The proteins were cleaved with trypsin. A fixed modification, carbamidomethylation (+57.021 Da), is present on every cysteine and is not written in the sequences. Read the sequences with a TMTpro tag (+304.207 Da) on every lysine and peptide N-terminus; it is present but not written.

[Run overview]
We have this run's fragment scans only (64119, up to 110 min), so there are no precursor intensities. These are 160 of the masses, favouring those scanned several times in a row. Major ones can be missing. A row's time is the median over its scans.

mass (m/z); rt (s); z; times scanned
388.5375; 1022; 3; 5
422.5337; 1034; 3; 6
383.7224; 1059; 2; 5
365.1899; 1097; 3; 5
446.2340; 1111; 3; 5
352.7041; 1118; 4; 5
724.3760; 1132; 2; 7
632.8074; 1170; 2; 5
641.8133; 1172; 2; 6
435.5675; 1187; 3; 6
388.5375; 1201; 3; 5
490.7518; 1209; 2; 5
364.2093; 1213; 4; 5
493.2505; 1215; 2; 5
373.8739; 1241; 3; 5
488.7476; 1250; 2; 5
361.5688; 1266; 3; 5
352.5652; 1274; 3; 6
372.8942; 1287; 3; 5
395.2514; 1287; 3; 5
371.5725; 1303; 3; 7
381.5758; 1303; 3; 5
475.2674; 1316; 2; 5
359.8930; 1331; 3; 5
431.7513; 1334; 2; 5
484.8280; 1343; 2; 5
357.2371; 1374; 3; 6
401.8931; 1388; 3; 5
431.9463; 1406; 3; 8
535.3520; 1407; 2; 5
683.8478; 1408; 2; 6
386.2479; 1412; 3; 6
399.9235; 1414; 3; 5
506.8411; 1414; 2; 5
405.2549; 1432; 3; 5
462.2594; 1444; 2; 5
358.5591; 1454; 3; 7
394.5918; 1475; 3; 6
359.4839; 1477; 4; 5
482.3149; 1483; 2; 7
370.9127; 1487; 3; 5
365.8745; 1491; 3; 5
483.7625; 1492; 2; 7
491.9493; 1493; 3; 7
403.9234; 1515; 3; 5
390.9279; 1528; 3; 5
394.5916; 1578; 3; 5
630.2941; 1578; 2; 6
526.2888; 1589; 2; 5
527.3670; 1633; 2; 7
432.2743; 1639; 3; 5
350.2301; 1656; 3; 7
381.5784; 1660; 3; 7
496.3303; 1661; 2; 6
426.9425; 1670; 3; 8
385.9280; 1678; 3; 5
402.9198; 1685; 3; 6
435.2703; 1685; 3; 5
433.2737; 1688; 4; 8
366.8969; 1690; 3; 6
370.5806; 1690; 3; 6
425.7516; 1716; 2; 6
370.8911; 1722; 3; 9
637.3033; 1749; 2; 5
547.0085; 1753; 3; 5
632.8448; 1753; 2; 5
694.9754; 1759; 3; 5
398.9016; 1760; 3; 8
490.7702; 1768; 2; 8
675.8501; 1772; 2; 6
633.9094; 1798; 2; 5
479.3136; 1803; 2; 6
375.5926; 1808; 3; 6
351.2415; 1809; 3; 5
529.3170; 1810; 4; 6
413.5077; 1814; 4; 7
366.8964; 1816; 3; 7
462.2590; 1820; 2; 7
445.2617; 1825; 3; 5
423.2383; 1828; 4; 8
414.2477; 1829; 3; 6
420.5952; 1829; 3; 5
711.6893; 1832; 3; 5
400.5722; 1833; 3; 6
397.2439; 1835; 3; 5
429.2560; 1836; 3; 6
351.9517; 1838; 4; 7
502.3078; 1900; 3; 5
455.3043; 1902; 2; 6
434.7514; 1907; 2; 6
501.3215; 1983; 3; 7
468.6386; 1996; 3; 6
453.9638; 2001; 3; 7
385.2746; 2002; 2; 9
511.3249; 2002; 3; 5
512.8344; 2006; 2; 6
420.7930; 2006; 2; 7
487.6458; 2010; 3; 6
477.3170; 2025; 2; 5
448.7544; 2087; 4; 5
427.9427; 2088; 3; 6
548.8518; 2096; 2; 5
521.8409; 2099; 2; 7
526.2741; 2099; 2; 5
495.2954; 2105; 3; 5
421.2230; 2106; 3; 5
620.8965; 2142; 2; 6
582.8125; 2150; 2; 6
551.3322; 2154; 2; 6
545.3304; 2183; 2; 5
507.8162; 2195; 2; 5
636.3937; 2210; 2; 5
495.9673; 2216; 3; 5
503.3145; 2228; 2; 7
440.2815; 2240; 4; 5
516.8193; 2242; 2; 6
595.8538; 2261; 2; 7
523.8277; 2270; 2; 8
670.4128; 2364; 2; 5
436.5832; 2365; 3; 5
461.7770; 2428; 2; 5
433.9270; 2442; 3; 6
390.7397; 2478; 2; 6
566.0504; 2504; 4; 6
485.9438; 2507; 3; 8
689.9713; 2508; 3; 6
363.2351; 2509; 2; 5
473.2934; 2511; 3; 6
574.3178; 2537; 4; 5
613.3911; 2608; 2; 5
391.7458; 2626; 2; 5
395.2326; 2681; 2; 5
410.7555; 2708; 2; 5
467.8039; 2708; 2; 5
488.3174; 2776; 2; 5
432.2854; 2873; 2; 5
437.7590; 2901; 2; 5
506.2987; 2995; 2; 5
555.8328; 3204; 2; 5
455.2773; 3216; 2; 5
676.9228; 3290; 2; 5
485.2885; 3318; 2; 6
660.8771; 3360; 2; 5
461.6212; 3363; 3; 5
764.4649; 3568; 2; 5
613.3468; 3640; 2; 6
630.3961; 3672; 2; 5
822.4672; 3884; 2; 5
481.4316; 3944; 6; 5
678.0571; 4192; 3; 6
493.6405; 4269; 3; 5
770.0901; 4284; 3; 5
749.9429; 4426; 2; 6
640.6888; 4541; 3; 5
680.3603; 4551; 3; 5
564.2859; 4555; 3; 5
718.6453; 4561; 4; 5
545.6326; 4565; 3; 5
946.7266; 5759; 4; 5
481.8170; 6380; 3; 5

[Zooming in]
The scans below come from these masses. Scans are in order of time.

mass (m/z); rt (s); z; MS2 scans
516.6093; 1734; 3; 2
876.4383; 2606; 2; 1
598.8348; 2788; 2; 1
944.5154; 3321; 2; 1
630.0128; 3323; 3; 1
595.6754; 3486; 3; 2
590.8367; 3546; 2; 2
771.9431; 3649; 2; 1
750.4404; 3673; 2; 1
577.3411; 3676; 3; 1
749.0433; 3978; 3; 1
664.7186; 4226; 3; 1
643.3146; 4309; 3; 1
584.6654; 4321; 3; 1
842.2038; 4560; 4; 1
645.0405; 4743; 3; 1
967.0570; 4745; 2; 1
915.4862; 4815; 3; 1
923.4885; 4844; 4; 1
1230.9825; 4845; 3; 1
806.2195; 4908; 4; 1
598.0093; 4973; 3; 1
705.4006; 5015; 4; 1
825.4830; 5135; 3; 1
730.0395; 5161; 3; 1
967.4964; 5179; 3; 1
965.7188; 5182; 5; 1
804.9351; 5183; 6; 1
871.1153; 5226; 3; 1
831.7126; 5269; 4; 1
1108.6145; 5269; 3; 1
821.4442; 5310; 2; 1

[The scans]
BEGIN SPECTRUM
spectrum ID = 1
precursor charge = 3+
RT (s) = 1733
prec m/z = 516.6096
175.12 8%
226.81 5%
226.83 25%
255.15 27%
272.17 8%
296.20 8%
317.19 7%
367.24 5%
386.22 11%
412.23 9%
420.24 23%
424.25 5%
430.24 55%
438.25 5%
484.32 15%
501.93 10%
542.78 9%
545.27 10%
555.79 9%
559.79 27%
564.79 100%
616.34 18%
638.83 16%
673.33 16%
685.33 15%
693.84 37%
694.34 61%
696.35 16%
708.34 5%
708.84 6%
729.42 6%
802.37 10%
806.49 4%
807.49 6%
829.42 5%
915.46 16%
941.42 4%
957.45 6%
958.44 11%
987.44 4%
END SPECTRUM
Explained peaks: 175.12 = y1; 255.15 = y2-NH3; 272.17 = y2; 317.19 = b3++; 412.23 = y4-H2O; 420.24 = b1; 430.24 = y4; 438.25 = b5++; 545.27 = y5; 555.79 = y10-H2O++; 559.79 = b7++; 564.79 = y10++; 616.34 = b3-NH3; 638.83 = b9++; 673.33 = y6; 729.42 = b4-NH3; 802.37 = y7; 915.46 = y8
Top hit: DGRIEQDGTPR
Confidence: 0.99
Also possible: none found

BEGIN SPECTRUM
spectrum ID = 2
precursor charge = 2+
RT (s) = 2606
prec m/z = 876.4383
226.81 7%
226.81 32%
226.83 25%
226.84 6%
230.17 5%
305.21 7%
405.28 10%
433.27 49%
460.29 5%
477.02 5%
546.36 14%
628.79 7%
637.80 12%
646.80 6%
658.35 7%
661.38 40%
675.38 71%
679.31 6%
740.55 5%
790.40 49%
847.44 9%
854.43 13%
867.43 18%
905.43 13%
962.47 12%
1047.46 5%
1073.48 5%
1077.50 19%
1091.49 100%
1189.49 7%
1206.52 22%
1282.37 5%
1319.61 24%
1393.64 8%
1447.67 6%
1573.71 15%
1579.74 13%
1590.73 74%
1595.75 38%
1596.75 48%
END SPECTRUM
Explained peaks: 305.21 = cleaved tag; 405.28 = a1; 433.27 = b1; 460.29 = y4; 546.36 = b2; 658.35 = y6-NH3; 661.38 = b3; 675.38 = y6; 790.40 = y7; 847.44 = b5; 867.43 = prec-H2O++; 905.43 = y8; 962.47 = b6; 1073.48 = y10-H2O; 1077.50 = b7; 1091.49 = y10; 1189.49 = y11-NH3; 1206.52 = y11; 1319.61 = y12; 1393.64 = b10
Top hit: QLDGEDDNTTIAR
Confidence: 0.99
Also possible: none found

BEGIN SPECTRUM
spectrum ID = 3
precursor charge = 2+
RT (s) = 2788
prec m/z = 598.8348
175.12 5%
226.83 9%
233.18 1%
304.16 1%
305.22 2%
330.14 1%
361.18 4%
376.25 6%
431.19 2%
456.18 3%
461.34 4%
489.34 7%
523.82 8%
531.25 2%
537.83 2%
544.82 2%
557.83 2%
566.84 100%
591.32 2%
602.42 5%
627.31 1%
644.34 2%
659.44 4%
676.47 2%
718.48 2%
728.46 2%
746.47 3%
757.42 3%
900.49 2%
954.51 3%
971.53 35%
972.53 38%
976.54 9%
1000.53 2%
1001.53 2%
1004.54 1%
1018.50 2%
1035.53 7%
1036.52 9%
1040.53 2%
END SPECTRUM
Explained peaks: 175.12 = y1; 304.16 = y2; 305.22 = cleaved tag; 376.25 = b1; 461.34 = a2; 489.34 = b2; 531.25 = y5-CH4SO; 566.84 = prec-CH4SO++; 602.42 = b3; 644.34 = y6-CH4SO; 659.44 = b4; 718.48 = a5; 728.46 = b5-H2O; 746.47 = b5; 757.42 = y7-CH4SO; 1004.54 = b7-H2O
Top hit: AILGSM(ox)ER
Confidence: 0.90
Also possible: none found

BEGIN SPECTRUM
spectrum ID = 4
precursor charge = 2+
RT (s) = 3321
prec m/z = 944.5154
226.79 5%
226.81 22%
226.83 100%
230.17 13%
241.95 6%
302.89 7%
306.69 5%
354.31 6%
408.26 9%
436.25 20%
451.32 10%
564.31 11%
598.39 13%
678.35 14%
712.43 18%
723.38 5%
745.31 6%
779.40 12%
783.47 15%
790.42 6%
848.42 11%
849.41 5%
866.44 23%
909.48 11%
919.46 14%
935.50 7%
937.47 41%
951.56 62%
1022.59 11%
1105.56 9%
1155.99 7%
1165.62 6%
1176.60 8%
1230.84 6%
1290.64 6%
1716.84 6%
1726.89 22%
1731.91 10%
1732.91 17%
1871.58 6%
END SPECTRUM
Explained peaks: 408.26 = a1; 436.25 = b1; 451.32 = y1; 564.31 = b2; 598.39 = y2; 678.35 = b3; 712.43 = y3; 779.40 = b4; 783.47 = y4; 848.42 = b5-H2O; 849.41 = b5-NH3; 866.44 = b5; 909.48 = a6; 919.46 = b6-H2O; 935.50 = prec-H2O++; 937.47 = b6; 951.56 = y6; 1022.59 = y7; 1105.56 = b8; 1176.60 = b9; 1290.64 = b10
Top hit: MQNTSAPAANFK
Confidence: 0.99
Also possible: none found

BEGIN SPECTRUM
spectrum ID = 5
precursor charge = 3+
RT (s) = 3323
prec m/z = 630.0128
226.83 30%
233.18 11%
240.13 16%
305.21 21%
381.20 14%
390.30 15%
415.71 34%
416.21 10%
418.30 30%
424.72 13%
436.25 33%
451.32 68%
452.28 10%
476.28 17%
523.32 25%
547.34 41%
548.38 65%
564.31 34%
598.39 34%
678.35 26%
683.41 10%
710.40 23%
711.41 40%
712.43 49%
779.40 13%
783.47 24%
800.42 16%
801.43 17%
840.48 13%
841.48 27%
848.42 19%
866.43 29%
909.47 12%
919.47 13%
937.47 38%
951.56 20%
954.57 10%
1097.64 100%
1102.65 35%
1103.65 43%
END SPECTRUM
Same neutral mass as scan 4, at another charge and at about the same time. The peaks in common include scan 4's b4, b5, b6, y1, y2, y3, y4 and y6.
Explained peaks: 240.13 = internal APA; 305.21 = cleaved tag; 436.25 = b1; 451.32 = y1; 476.28 = y6++; 564.31 = b2; 598.39 = y2; 678.35 = b3; 712.43 = y3; 779.40 = b4; 783.47 = y4; 848.42 = b5-H2O; 866.43 = b5; 909.47 = a6; 919.47 = b6-H2O; 937.47 = b6; 951.56 = y6
Top hit: MQNTSAPAANFK
Confidence: 0.99
Also possible: none found

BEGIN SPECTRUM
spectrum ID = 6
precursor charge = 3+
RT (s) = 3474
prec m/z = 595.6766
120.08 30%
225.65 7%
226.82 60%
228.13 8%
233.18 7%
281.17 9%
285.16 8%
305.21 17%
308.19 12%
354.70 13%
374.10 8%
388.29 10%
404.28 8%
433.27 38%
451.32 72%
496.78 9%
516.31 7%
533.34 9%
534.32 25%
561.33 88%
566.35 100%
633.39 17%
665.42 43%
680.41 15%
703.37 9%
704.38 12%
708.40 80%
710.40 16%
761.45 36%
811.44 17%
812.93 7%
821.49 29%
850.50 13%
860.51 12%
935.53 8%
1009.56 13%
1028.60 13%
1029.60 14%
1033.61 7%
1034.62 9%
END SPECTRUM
Explained peaks: 120.08 = F immonium; 228.13 = internal LN; 285.16 = internal LNG; 305.21 = cleaved tag; 433.27 = b1; 451.32 = y1; 533.34 = a2; 561.33 = b2; 566.35 = y2; 665.42 = y3; 680.41 = a3; 708.40 = b3; 821.49 = b4; 850.50 = y5; 935.53 = b5
Top hit: QQFLNGQVDK
Confidence: 0.99
Also possible: none found
Probable co-eluting peptide: GATVQVITGSDK/3 at m/z 595.35, with 534.32 = b3; 633.39 = b4; 710.40 = y4; 761.45 = b5; 811.44 = y5; 860.51 = b6

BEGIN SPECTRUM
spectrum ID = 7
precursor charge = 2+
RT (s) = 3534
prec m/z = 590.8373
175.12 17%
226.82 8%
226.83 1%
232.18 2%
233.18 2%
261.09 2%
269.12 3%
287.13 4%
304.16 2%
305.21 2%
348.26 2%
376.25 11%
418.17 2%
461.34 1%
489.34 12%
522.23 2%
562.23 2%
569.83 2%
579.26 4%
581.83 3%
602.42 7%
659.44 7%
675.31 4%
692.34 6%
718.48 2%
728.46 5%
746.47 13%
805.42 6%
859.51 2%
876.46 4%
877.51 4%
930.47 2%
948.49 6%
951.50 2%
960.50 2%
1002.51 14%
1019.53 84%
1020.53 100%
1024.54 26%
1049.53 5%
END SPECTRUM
Against scan 3, this peptide measures about 15.99 Da lighter. Shared peaks include scan 3's b1, b2, b3, b4, b5, y1 and y2.
Explained peaks: 175.12 = y1; 287.13 = y2-NH3; 304.16 = y2; 305.21 = cleaved tag; 348.26 = a1; 376.25 = b1; 418.17 = y3-NH3; 461.34 = a2; 489.34 = b2; 522.23 = y4; 562.23 = y5-NH3; 579.26 = y5; 581.83 = prec-H2O++; 602.42 = b3; 659.44 = b4; 675.31 = y6-NH3; 692.34 = y6; 718.48 = a5; 728.46 = b5-H2O; 746.47 = b5; 805.42 = y7; 859.51 = b6-H2O; 877.51 = b6
Top hit: AILGSMER
Confidence: 0.99
Also possible: none found

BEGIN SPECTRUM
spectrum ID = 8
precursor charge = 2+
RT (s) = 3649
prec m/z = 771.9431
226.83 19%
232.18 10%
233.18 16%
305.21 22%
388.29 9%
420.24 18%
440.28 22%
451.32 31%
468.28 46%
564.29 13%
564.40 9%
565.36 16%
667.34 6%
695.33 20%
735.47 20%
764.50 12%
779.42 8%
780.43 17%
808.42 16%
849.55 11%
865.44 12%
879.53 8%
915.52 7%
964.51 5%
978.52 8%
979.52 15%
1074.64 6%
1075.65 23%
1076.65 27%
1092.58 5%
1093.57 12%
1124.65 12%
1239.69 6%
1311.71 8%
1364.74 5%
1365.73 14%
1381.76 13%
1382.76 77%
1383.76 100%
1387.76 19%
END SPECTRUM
Explained peaks: 305.21 = cleaved tag; 420.24 = b1; 451.32 = y1; 564.29 = b3; 565.36 = y2; 667.34 = a4; 695.33 = b4; 735.47 = y4; 780.43 = a5; 808.42 = b5; 865.44 = b6; 978.52 = b7
Top hit: DGSMIGLNK
Confidence: 0.99
Also possible: none found

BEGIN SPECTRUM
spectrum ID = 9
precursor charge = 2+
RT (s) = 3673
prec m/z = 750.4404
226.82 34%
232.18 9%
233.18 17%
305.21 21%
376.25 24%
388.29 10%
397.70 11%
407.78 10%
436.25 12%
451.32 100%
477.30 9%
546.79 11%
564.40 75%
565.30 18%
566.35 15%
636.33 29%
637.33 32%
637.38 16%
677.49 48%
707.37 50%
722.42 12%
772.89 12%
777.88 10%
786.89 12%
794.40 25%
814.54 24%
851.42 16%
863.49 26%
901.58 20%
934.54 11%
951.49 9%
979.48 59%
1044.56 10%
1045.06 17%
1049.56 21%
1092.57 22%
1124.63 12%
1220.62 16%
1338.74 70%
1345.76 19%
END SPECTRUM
Explained peaks: 305.21 = cleaved tag; 376.25 = b1; 451.32 = y1; 477.30 = b2; 566.35 = y2; 637.33 = b3; 637.38 = y3; 863.49 = b5; 934.54 = b6; 1049.56 = b7; 1124.63 = y7
Top hit: ATCILADK
Confidence: 0.50
Also possible: ATCLLADK, 0.50

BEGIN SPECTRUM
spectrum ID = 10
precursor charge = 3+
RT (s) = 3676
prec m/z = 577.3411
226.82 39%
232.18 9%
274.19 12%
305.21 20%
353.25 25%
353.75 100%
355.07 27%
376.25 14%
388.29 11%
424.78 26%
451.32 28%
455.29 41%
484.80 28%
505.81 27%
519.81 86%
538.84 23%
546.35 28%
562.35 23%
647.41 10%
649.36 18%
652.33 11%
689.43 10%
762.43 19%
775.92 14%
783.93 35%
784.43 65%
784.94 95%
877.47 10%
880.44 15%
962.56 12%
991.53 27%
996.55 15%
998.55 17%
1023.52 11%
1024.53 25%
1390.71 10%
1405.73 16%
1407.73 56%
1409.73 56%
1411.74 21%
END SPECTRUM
Explained peaks: 305.21 = cleaved tag; 353.75 = y3++; 376.25 = b1; 451.32 = y1; 484.80 = y5++; 647.41 = b4; 762.43 = b5; 1024.53 = b7
Top hit: ATGIDFDVRK
Confidence: 0.99
Also possible: none found

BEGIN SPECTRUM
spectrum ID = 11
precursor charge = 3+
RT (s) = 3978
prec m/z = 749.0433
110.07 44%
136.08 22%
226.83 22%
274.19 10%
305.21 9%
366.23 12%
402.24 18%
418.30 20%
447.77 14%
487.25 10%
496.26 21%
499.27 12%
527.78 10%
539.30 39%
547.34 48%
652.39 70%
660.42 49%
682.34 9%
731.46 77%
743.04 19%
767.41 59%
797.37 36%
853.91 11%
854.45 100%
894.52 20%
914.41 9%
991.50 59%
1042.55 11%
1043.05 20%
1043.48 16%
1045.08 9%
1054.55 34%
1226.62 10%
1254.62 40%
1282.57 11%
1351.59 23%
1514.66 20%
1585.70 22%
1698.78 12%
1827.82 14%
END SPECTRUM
Explained peaks: no assignments
Top hit: unidentified

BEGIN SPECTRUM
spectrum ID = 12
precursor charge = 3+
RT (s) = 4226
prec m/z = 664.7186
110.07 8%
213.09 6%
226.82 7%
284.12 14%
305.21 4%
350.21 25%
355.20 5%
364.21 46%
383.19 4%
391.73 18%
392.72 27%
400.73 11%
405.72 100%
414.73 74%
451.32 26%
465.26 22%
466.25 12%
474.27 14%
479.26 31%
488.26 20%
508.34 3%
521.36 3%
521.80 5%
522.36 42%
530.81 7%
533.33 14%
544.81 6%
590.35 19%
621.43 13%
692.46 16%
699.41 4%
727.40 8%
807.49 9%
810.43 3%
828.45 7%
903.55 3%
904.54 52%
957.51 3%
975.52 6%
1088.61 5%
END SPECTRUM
Explained peaks: 110.07 = H immonium; 213.09 = internal PD; 284.12 = internal PDA; 305.21 = cleaved tag; 355.20 = b4-H2O++; 364.21 = b4++; 383.19 = internal PDAV; 405.72 = b5-H2O++; 414.73 = b5++; 451.32 = y1; 479.26 = b6-H2O++; 488.26 = b6++; 522.36 = y2; 533.33 = b2; 544.81 = b7++; 590.35 = b3; 621.43 = y3; 692.46 = y4; 699.41 = a4; 727.40 = b4; 807.49 = y5; 810.43 = b5-H2O; 828.45 = b5; 904.54 = y6; 957.51 = b6-H2O; 975.52 = b6; 1088.61 = b7
Top hit: LDGHTFIPDAVAK
Confidence: 0.99
Also possible: none found

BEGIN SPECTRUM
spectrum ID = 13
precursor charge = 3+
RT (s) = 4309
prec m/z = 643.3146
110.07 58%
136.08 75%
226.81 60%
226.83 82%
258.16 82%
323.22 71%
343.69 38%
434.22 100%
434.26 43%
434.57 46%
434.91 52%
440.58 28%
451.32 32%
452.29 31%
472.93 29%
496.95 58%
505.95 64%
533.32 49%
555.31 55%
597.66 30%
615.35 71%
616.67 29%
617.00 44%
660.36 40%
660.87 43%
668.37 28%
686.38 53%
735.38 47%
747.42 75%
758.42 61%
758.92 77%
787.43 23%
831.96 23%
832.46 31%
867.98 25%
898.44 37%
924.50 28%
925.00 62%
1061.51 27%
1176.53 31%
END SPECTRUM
Explained peaks: 110.07 = H immonium; 136.08 = Y immonium; 434.22 = b4++; 452.29 = b1; 615.35 = b2; 735.38 = y6; 898.44 = y7; 1061.51 = y8; 1176.53 = y9
Top hit: FYHDYYGENLFR
Confidence: 0.99
Also possible: none found

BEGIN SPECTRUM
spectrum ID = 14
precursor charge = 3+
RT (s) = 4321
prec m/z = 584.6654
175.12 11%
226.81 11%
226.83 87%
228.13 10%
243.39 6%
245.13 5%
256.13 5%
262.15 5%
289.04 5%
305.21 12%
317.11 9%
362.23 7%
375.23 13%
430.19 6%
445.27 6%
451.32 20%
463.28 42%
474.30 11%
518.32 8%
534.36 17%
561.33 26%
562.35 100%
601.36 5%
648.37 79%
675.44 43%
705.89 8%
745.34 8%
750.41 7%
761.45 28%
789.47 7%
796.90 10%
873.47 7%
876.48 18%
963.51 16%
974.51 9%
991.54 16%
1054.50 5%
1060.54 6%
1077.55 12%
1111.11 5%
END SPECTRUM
Explained peaks: 175.12 = y1; 228.13 = internal LN; 245.13 = y2-NH3; 262.15 = y2; 305.21 = cleaved tag; 317.11 = internal NSD; 362.23 = b1; 375.23 = y3; 430.19 = internal LNSD; 445.27 = b2-H2O; 463.28 = b2; 474.30 = y4; 534.36 = a3; 561.33 = y5; 562.35 = b3; 648.37 = y6; 675.44 = b4; 761.45 = y7; 876.48 = y8; 963.51 = y9; 974.51 = b7-NH3; 991.54 = b7; 1077.55 = y10
Top hit: GTVLNSDISSVISR
Confidence: 0.99
Also possible: none found

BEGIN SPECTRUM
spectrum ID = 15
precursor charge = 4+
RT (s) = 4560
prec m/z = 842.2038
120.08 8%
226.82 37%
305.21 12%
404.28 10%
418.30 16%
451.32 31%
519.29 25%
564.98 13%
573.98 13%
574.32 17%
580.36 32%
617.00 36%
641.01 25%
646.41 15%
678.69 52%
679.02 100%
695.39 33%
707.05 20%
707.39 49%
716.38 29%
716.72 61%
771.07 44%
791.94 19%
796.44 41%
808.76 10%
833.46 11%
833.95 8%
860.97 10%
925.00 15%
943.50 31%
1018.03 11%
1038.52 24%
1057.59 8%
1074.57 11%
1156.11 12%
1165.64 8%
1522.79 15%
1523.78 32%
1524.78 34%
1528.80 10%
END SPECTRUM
Explained peaks: 120.08 = F immonium; 305.21 = cleaved tag; 404.28 = b1; 451.32 = y1; 573.98 = b9+++; 574.32 = b9+++ 13C; 580.36 = y2; 617.00 = b10+++; 678.69 = b13+++; 679.02 = b13+++ 13C; 695.39 = y3; 716.38 = b14+++; 716.72 = b14+++ 13C; 791.94 = b8++; 796.44 = y4; 925.00 = b10++; 943.50 = y5; 1165.64 = y15++
Top hit: VWTESEKNHEAGGIYLFTDEK
Confidence: 0.99
Also possible: none found

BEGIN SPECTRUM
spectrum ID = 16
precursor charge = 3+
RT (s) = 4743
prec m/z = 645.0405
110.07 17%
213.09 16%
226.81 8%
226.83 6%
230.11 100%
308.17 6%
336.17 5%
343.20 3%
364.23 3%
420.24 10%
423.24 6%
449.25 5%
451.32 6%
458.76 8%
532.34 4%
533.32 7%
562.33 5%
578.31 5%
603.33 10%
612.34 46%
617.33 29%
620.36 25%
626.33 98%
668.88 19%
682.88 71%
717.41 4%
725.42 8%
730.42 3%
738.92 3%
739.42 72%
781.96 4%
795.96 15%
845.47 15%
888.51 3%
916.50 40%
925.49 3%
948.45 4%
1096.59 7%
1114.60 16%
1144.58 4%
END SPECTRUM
Explained peaks: 110.07 = H immonium; 213.09 = y2-NH3; 230.11 = y2; 336.17 = internal PTH; 343.20 = y3; 364.23 = internal HIL; 420.24 = b1; 449.25 = internal PTHI; 533.32 = b2; 562.33 = internal PTHIL; 617.33 = b9-H2O++; 620.36 = b3; 626.33 = b9++; 682.88 = b10++; 717.41 = b4; 730.42 = b11-H2O++; 739.42 = b11++; 795.96 = b12++; 845.47 = b5; 888.51 = a6; 916.50 = b6; 1096.59 = b8-H2O; 1114.60 = b8
Top hit: DISPQAPTHILIIPN
Confidence: 0.99
Also possible: none found

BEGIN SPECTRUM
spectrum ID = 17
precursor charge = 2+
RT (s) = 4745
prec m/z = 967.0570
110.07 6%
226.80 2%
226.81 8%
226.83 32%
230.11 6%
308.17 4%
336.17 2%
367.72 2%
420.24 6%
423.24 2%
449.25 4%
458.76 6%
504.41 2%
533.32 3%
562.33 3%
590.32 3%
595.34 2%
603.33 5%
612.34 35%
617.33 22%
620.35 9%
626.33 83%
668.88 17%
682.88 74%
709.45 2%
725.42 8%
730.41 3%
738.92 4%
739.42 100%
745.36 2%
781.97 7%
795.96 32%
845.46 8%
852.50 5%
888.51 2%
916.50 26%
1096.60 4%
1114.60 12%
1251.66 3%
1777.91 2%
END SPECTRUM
The same neutral mass as scan 16, at another charge and at about the same time. The peaks in common include that scan's b5, b6, b8, b9++, b10++, b11++, b12++ and y2.
Explained peaks: 110.07 = H immonium; 230.11 = y2; 336.17 = internal PTH; 420.24 = b1; 449.25 = internal PTHI; 533.32 = b2; 562.33 = internal PTHIL; 617.33 = b9-H2O++; 620.35 = b3; 626.33 = b9++; 682.88 = b10++; 730.41 = b11-H2O++; 739.42 = b11++; 795.96 = b12++; 845.46 = b5; 852.50 = b13++; 888.51 = a6; 916.50 = b6; 1096.60 = b8-H2O; 1114.60 = b8; 1251.66 = b9
Top hit: DISPQAPTHILIIPN
Confidence: 0.99
Also possible: none found

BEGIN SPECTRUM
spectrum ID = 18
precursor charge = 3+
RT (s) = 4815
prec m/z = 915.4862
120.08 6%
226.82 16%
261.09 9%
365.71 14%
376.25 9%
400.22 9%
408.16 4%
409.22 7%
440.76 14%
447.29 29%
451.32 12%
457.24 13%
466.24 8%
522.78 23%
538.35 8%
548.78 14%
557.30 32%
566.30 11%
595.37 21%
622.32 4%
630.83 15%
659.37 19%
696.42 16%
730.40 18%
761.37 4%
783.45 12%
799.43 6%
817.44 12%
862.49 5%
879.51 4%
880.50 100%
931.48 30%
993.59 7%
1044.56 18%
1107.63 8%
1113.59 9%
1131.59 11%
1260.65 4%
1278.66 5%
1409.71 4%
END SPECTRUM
Explained peaks: 120.08 = F immonium; 261.09 = internal ME; 376.25 = b1; 408.16 = internal FME; 440.76 = y6++; 447.29 = b2; 451.32 = y1; 538.35 = y2; 595.37 = y3; 659.37 = b4; 696.42 = y4; 730.40 = b5; 783.45 = y5; 799.43 = b6-H2O; 817.44 = b6; 862.49 = y6-H2O; 880.50 = y6; 931.48 = b7; 993.59 = y7; 1044.56 = b8; 1107.63 = y8; 1113.59 = b9-H2O; 1131.59 = b9; 1260.65 = b10-H2O; 1278.66 = b10; 1409.71 = b11
Top hit: AAPDASNISFMEVNLPSTGSK
Confidence: 0.99
Also possible: none found

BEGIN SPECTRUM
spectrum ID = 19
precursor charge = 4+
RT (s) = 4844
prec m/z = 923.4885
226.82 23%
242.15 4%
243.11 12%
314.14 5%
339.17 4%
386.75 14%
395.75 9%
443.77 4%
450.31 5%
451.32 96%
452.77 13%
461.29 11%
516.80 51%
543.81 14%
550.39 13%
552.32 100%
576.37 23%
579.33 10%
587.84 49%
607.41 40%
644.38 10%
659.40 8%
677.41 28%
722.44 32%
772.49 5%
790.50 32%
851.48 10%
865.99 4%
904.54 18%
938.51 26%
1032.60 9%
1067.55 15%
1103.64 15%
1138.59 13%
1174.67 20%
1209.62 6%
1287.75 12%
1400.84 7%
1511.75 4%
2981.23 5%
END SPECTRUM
Explained peaks: 242.15 = internal LQ; 243.11 = internal NQ; 314.14 = internal NQA; 451.32 = y1; 550.39 = y2; 576.37 = b3; 607.41 = y3; 659.40 = b4-H2O; 677.41 = b4; 722.44 = y4; 772.49 = b5-H2O; 790.50 = b5; 851.48 = y5; 904.54 = b6; 938.51 = y6; 1032.60 = b7; 1067.55 = y7; 1103.64 = b8; 1138.59 = y8; 1174.67 = b9; 1209.62 = y9; 1287.75 = b10; 1400.84 = b11; 1511.75 = y12
Top hit: TVATLNQAALLQNSYSSLSTNAAESEDGVK
Confidence: 0.99
Also possible: none found

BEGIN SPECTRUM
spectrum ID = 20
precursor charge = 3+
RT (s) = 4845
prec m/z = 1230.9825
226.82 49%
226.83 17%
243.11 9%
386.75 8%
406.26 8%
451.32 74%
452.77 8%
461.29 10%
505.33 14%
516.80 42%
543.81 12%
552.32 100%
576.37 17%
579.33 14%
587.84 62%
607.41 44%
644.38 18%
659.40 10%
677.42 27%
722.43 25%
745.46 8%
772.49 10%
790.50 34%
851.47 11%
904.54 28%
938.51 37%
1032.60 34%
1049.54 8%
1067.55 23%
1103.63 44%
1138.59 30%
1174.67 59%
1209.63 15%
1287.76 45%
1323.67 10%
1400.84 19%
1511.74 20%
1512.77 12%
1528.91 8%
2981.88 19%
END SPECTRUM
The same neutral mass as scan 19, in a different charge state and at about the same time. The peaks in common include scan 19's y3, y4, y5, y6, y7, y8, y9 and y12.
Explained peaks: 243.11 = internal NQ; 406.26 = b1; 451.32 = y1; 505.33 = b2; 576.37 = b3; 607.41 = y3; 659.40 = b4-H2O; 677.42 = b4; 722.43 = y4; 772.49 = b5-H2O; 790.50 = b5; 851.47 = y5; 904.54 = b6; 938.51 = y6; 1032.60 = b7; 1049.54 = y7-H2O; 1067.55 = y7; 1103.63 = b8; 1138.59 = y8; 1174.67 = b9; 1209.63 = y9; 1287.76 = b10; 1323.67 = y10; 1400.84 = b11; 1511.74 = y12; 1528.91 = b12
Top hit: TVATLNQAALLQNSYSSLSTNAAESEDGVK
Confidence: 0.99
Also possible: none found

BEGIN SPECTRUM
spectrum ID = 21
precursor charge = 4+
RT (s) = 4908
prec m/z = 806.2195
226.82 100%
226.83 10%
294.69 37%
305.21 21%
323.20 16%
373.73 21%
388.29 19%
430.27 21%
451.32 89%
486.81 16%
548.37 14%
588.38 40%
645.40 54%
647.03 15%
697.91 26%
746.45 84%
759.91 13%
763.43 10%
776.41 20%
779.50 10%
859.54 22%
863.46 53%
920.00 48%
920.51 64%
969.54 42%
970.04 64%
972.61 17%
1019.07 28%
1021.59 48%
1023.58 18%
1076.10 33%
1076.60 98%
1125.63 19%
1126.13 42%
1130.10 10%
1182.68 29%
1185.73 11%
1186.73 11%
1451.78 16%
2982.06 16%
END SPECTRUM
Explained peaks: 294.69 = y2++; 305.21 = cleaved tag; 323.20 = y3++; 373.73 = y4++; 430.27 = y5++; 451.32 = y1; 486.81 = y6++; 588.38 = y2; 645.40 = y3; 697.91 = b7++; 746.45 = y4; 776.41 = b4; 859.54 = y5; 920.00 = b11++; 920.51 = b11++ 13C; 969.54 = b12++; 970.04 = b12++ 13C; 972.61 = y6; 1019.07 = b13++; 1076.10 = b15++; 1125.63 = b16++; 1126.13 = b16++ 13C; 1185.73 = y9; 1186.73 = y9 13C
Top hit: NIEDSVKESDLVVGGVLITGHK
Confidence: 0.99
Also possible: none found

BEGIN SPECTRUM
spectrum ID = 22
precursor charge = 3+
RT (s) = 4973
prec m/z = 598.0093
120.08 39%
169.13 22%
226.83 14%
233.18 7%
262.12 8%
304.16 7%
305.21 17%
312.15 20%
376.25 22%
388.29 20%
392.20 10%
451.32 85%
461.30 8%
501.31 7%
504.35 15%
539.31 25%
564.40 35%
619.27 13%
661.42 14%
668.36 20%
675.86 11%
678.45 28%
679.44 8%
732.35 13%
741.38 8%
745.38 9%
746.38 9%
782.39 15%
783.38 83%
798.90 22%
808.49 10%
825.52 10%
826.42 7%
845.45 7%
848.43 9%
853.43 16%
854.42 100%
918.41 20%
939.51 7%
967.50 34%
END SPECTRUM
Explained peaks: 120.08 = F immonium; 262.12 = internal FN; 305.21 = cleaved tag; 376.25 = b1; 451.32 = y1; 539.31 = b2; 564.40 = y2; 661.42 = y3-NH3; 668.36 = b3; 678.45 = y3; 783.38 = b4; 808.49 = y4-NH3; 825.52 = y4; 826.42 = a5; 854.42 = b5; 939.51 = a6; 967.50 = b6
Top hit: AYEN(deam)ALFNLK
Confidence: 0.99
Also possible: none found

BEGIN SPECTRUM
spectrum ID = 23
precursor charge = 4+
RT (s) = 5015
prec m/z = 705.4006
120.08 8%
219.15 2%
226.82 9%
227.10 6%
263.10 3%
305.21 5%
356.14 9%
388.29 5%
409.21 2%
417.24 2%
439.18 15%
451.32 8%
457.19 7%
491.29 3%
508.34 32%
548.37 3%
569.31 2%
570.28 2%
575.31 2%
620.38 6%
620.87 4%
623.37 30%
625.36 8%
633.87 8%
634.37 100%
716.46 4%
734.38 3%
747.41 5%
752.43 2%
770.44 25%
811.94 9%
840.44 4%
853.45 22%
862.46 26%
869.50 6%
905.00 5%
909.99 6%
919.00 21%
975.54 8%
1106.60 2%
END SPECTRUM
Explained peaks: 120.08 = F immonium; 227.10 = internal PE; 263.10 = internal FD; 305.21 = cleaved tag; 356.14 = internal PEE; 451.32 = y1; 457.19 = internal PEET; 491.29 = b1; 508.34 = y2; 570.28 = internal PEETL; 623.37 = y3; 625.36 = b5-H2O++; 634.37 = b5++; 734.38 = b3; 747.41 = b7++; 752.43 = y4-H2O; 770.44 = y4; 811.94 = b8++; 853.45 = b9-H2O++; 862.46 = b9++; 869.50 = y5; 909.99 = b10-H2O++; 919.00 = b10++; 975.54 = b11++
Top hit: WENTKPEETLLVFDGK
Confidence: 0.99
Also possible: none found

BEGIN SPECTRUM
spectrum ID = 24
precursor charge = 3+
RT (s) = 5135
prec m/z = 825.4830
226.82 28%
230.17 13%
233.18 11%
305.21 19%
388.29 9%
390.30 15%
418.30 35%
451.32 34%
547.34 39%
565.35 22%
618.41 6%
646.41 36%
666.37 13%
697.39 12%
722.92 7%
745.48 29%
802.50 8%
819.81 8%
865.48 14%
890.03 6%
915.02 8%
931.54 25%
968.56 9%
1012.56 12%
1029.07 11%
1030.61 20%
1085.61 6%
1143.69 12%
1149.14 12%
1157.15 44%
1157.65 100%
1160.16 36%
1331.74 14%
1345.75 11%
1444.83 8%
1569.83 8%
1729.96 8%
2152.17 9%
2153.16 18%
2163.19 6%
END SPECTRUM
Explained peaks: 305.21 = cleaved tag; 390.30 = a1; 418.30 = b1; 451.32 = y1; 547.34 = b2; 565.35 = y4++; 618.41 = a3; 646.41 = b3; 666.37 = y6++; 697.39 = y3; 722.92 = y7++; 745.48 = b4; 802.50 = b5; 819.81 = prec-NH3+++; 865.48 = y10++; 915.02 = y11++; 931.54 = b6; 1012.56 = b13++; 1029.07 = y13++; 1030.61 = b7; 1143.69 = b8; 1331.74 = y6; 1345.75 = b10; 1444.83 = y7; 1729.96 = y10
Top hit: IEVVGEVISDKMDK
Confidence: 0.99
Also possible: none found

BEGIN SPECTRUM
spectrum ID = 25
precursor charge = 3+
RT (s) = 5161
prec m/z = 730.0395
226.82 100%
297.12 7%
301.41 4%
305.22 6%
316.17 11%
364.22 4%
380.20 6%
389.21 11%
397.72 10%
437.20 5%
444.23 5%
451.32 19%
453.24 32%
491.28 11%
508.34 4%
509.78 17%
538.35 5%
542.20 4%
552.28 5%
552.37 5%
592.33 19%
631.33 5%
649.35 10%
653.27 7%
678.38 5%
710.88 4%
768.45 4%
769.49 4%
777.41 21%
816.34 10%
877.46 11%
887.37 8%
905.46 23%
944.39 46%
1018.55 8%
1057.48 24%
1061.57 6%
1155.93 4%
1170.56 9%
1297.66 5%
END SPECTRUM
Explained peaks: 305.22 = cleaved tag; 437.20 = y3; 491.28 = b2; 592.33 = b3; 631.33 = b4-H2O; 649.35 = b4; 653.27 = y5; 777.41 = b5; 816.34 = y6; 877.46 = a6; 887.37 = y7; 905.46 = b6; 944.39 = y8; 1018.55 = b7; 1057.48 = y9; 1170.56 = y10
Top hit: GQ(deam)TGQQLLLGAYSEMMR
Confidence: 0.98
Also possible: none found

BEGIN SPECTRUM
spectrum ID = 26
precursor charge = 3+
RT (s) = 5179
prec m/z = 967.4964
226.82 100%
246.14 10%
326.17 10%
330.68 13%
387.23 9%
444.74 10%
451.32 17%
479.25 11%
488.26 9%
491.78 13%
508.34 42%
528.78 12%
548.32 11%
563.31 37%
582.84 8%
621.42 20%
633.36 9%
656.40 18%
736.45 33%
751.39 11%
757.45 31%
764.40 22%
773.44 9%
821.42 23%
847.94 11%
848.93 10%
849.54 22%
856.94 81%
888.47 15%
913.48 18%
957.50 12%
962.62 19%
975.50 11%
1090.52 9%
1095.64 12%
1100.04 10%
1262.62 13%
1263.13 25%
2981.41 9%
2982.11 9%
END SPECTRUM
Explained peaks: 246.14 = y2; 563.31 = b3; 773.44 = b5; 888.47 = b6; 957.50 = b7-H2O; 975.50 = b7; 1100.04 = b19++; 1262.62 = b22-H2O++; 1263.13 = b22-NH3++
Top hit: SGNPLDSVTQMGAQVSHGQLETILN
Confidence: 0.90
Also possible: none found

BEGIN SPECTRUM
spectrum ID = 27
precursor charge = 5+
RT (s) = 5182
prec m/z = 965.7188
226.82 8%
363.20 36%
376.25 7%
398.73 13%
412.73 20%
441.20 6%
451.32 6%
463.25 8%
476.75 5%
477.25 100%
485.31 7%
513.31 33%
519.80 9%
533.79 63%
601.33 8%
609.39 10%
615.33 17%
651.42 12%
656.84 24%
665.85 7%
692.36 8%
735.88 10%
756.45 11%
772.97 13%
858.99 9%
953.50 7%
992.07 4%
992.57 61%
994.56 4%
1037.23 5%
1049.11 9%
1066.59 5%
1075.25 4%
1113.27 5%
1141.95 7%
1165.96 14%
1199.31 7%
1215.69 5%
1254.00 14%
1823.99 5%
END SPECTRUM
Explained peaks: 363.20 = b4++; 376.25 = b1; 412.73 = b5++; 441.20 = internal PDVE; 451.32 = y1; 477.25 = b6++; 485.31 = a2; 513.31 = b2; 533.79 = b7++; 609.39 = y3; 615.33 = b8++; 651.42 = y6++; 656.84 = b9-H2O++; 665.85 = b9++; 692.36 = b10-H2O++; 735.88 = b11-H2O++; 756.45 = y4; 772.97 = y9++; 858.99 = y11++; 953.50 = b6; 992.57 = y14++; 1049.11 = y15++; 1066.59 = b7; 1075.25 = y25+++; 1141.95 = y27+++; 1199.31 = y29+++; 1215.69 = y18++
Top hit: AHPDVELYTASIDQGLNEHGYIIPGLGDAGDKIFGTK
Confidence: 0.99
Also possible: none found

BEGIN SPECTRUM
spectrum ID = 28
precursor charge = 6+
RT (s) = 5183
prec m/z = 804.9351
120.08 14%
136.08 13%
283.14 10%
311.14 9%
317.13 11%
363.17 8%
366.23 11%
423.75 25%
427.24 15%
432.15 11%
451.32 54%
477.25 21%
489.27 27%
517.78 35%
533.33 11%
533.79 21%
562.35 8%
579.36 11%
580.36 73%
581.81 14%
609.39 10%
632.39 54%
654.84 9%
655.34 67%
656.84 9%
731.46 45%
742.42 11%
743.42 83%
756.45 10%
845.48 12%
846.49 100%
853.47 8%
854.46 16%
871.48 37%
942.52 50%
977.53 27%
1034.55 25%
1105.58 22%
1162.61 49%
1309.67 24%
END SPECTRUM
The same neutral mass as scan 27, in a different charge state and at about the same time. The peaks in common include that scan's b6++, b7++, y1, y3 and y4.
Explained peaks: 120.08 = F immonium; 136.08 = Y immonium; 451.32 = y1; 477.25 = b6++; 533.79 = b7++; 609.39 = y3; 656.84 = b9-H2O++; 756.45 = y4
Top hit: AHPDVELYTASIDQGLNEHGYIIPGLGDAGDKIFGTK
Confidence: 0.60
Also possible: anything else, 0.40
Probable co-eluting peptide: DLVVDMGQFYAQYEK/3 at m/z 805.42, with 533.33 = b2; 580.36 = y2; 632.39 = b3; 731.46 = b4; 743.42 = y3; 846.49 = b5; 871.48 = y4; 942.52 = y5; 977.53 = b6; 1034.55 = b7; 1105.58 = y6; 1162.61 = b8; 1309.67 = b9

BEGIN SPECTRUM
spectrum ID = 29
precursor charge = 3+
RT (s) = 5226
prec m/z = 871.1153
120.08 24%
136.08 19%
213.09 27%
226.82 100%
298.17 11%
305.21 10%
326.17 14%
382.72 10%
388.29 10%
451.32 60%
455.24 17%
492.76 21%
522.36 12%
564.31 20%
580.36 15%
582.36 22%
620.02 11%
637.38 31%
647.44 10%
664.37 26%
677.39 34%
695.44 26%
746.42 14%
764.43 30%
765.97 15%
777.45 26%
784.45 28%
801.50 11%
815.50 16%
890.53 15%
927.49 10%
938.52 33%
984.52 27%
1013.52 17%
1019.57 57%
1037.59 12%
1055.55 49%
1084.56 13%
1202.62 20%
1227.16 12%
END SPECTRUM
Explained peaks: 120.08 = F immonium; 136.08 = Y immonium; 213.09 = internal PD; 305.21 = cleaved tag; 326.17 = internal PDI; 451.32 = y1; 564.31 = b2; 580.36 = y2; 637.38 = y3; 677.39 = b3; 746.42 = b4-H2O; 764.43 = b4; 784.45 = y4; 927.49 = b5; 984.52 = b6; 1013.52 = y6; 1055.55 = b7; 1084.56 = y7; 1202.62 = b8
Top hit: CVLSYGAFPDIANDFGEK
Confidence: 0.99
Also possible: none found
Probable co-eluting peptide: MLDILEPTQQTVDQLMK/3 at m/z 871.15, with 582.36 = y2; 664.37 = b3; 695.44 = y3; 777.45 = b4; 890.53 = b5; 938.52 = y5; 1019.57 = b6; 1037.59 = y6

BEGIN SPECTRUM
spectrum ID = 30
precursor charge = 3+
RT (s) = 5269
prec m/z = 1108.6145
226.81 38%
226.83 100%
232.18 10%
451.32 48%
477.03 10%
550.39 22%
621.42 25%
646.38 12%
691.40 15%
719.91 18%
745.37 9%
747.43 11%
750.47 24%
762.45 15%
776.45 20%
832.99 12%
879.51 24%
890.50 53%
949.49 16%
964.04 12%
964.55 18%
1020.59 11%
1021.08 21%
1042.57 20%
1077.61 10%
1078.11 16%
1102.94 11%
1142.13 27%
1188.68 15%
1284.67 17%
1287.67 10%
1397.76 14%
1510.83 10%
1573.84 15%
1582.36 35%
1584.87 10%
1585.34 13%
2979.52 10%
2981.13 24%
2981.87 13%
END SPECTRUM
Explained peaks: 451.32 = y1; 550.39 = y2; 621.42 = y3; 646.38 = b4; 691.40 = b8++; 719.91 = b9++; 747.43 = b5; 750.47 = y4; 776.45 = b10++; 832.99 = b11++; 879.51 = y5; 890.50 = b12++; 949.49 = b7; 964.04 = b13++; 964.55 = b13++ 13C; 1020.59 = b14++; 1042.57 = y6; 1077.61 = b15++; 1078.11 = b15++ 13C; 1102.94 = prec-NH3+++; 1284.67 = y8; 1287.67 = b18++; 1397.76 = y9
Top hit: GANVTSDKGIIDFLNQYEEAVK
Confidence: 0.99
Also possible: none found

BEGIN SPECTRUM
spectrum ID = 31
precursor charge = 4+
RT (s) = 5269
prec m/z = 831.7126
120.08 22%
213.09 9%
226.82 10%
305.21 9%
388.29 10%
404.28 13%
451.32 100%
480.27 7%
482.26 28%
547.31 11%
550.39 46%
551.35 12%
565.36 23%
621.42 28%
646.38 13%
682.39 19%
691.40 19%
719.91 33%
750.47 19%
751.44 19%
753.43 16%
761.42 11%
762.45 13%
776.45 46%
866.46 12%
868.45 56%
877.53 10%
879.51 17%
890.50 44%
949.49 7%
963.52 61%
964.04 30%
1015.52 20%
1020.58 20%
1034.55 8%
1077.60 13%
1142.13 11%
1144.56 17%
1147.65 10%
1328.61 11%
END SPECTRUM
Same neutral mass as scan 30, in a different charge state and at about the same time. Recurring here: that scan's b13++, b14++, b15++, y1, y2, y3, y4 and y5.
Explained peaks: 120.08 = F immonium; 305.21 = cleaved tag; 451.32 = y1; 547.31 = b3; 550.39 = y2; 621.42 = y3; 646.38 = b4; 682.39 = b8-H2O++; 691.40 = b8++; 719.91 = b9++; 750.47 = y4; 776.45 = b10++; 879.51 = y5; 890.50 = b12++; 949.49 = b7; 964.04 = b13++; 1020.58 = b14++; 1077.60 = b15++
Top hit: GANVTSDKGIIDFLNQYEEAVK
Confidence: 0.99
Also possible: none found
Probable co-eluting peptide: VFMADFEDSLAPDWNK/3 at m/z 831.76, with 551.35 = b2; 565.36 = y2; 751.44 = y3; 753.43 = b4; 866.46 = y4; 868.45 = b5; 963.52 = y5; 1015.52 = b6; 1034.55 = y6; 1144.56 = b7

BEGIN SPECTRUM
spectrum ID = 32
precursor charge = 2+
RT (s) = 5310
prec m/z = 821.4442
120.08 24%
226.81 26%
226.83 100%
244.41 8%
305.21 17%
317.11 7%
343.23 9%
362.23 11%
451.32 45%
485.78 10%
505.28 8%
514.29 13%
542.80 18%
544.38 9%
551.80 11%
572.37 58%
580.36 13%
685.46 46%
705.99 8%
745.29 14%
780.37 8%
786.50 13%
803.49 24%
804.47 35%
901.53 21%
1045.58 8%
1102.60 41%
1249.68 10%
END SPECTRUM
Explained peaks: 120.08 = F immonium; 305.21 = cleaved tag; 317.11 = internal DSGG; 362.23 = b1; 544.38 = a3; 572.37 = b3; 685.46 = b4; 786.50 = b5; 901.53 = b6; 1045.58 = b8; 1102.60 = b9; 1249.68 = b10
Top hit: GPILTDSGGFQVF
Confidence: 0.99
Also possible: none found

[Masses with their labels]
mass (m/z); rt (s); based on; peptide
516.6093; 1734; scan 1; DGRIEQDGTPR
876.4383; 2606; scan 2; QLDGEDDNTTIAR
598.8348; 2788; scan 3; AILGSM(ox)ER
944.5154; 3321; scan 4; MQNTSAPAANFK
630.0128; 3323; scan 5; MQNTSAPAANFK
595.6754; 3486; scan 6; QQFLNGQVDK
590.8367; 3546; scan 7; AILGSMER
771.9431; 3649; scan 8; DGSMIGLNK
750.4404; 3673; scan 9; ATCILADK (I or L uncertain)
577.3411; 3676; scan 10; ATGIDFDVRK
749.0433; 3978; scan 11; unknown
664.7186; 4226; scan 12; LDGHTFIPDAVAK
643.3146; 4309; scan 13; FYHDYYGENLFR
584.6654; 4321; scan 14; GTVLNSDISSVISR
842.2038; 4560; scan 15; VWTESEKNHEAGGIYLFTDEK
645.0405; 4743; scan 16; DISPQAPTHILIIPN
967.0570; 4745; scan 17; DISPQAPTHILIIPN
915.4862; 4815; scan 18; AAPDASNISFMEVNLPSTGSK
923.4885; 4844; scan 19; TVATLNQAALLQNSYSSLSTNAAESEDGVK
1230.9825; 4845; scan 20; TVATLNQAALLQNSYSSLSTNAAESEDGVK
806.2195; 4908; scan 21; NIEDSVKESDLVVGGVLITGHK
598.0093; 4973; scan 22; AYEN(deam)ALFNLK
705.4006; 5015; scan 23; WENTKPEETLLVFDGK
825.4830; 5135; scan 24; IEVVGEVISDKMDK
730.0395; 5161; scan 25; GQ(deam)TGQQLLLGAYSEMMR
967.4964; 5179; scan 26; SGNPLDSVTQMGAQVSHGQLETILN
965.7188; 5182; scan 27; AHPDVELYTASIDQGLNEHGYIIPGLGDAGDKIFGTK
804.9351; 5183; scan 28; AHPDVELYTASIDQGLNEHGYIIPGLGDAGDKIFGTK (uncertain)
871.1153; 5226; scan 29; CVLSYGAFPDIANDFGEK
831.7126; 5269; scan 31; GANVTSDKGIIDFLNQYEEAVK
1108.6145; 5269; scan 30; GANVTSDKGIIDFLNQYEEAVK
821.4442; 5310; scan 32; GPILTDSGGFQVF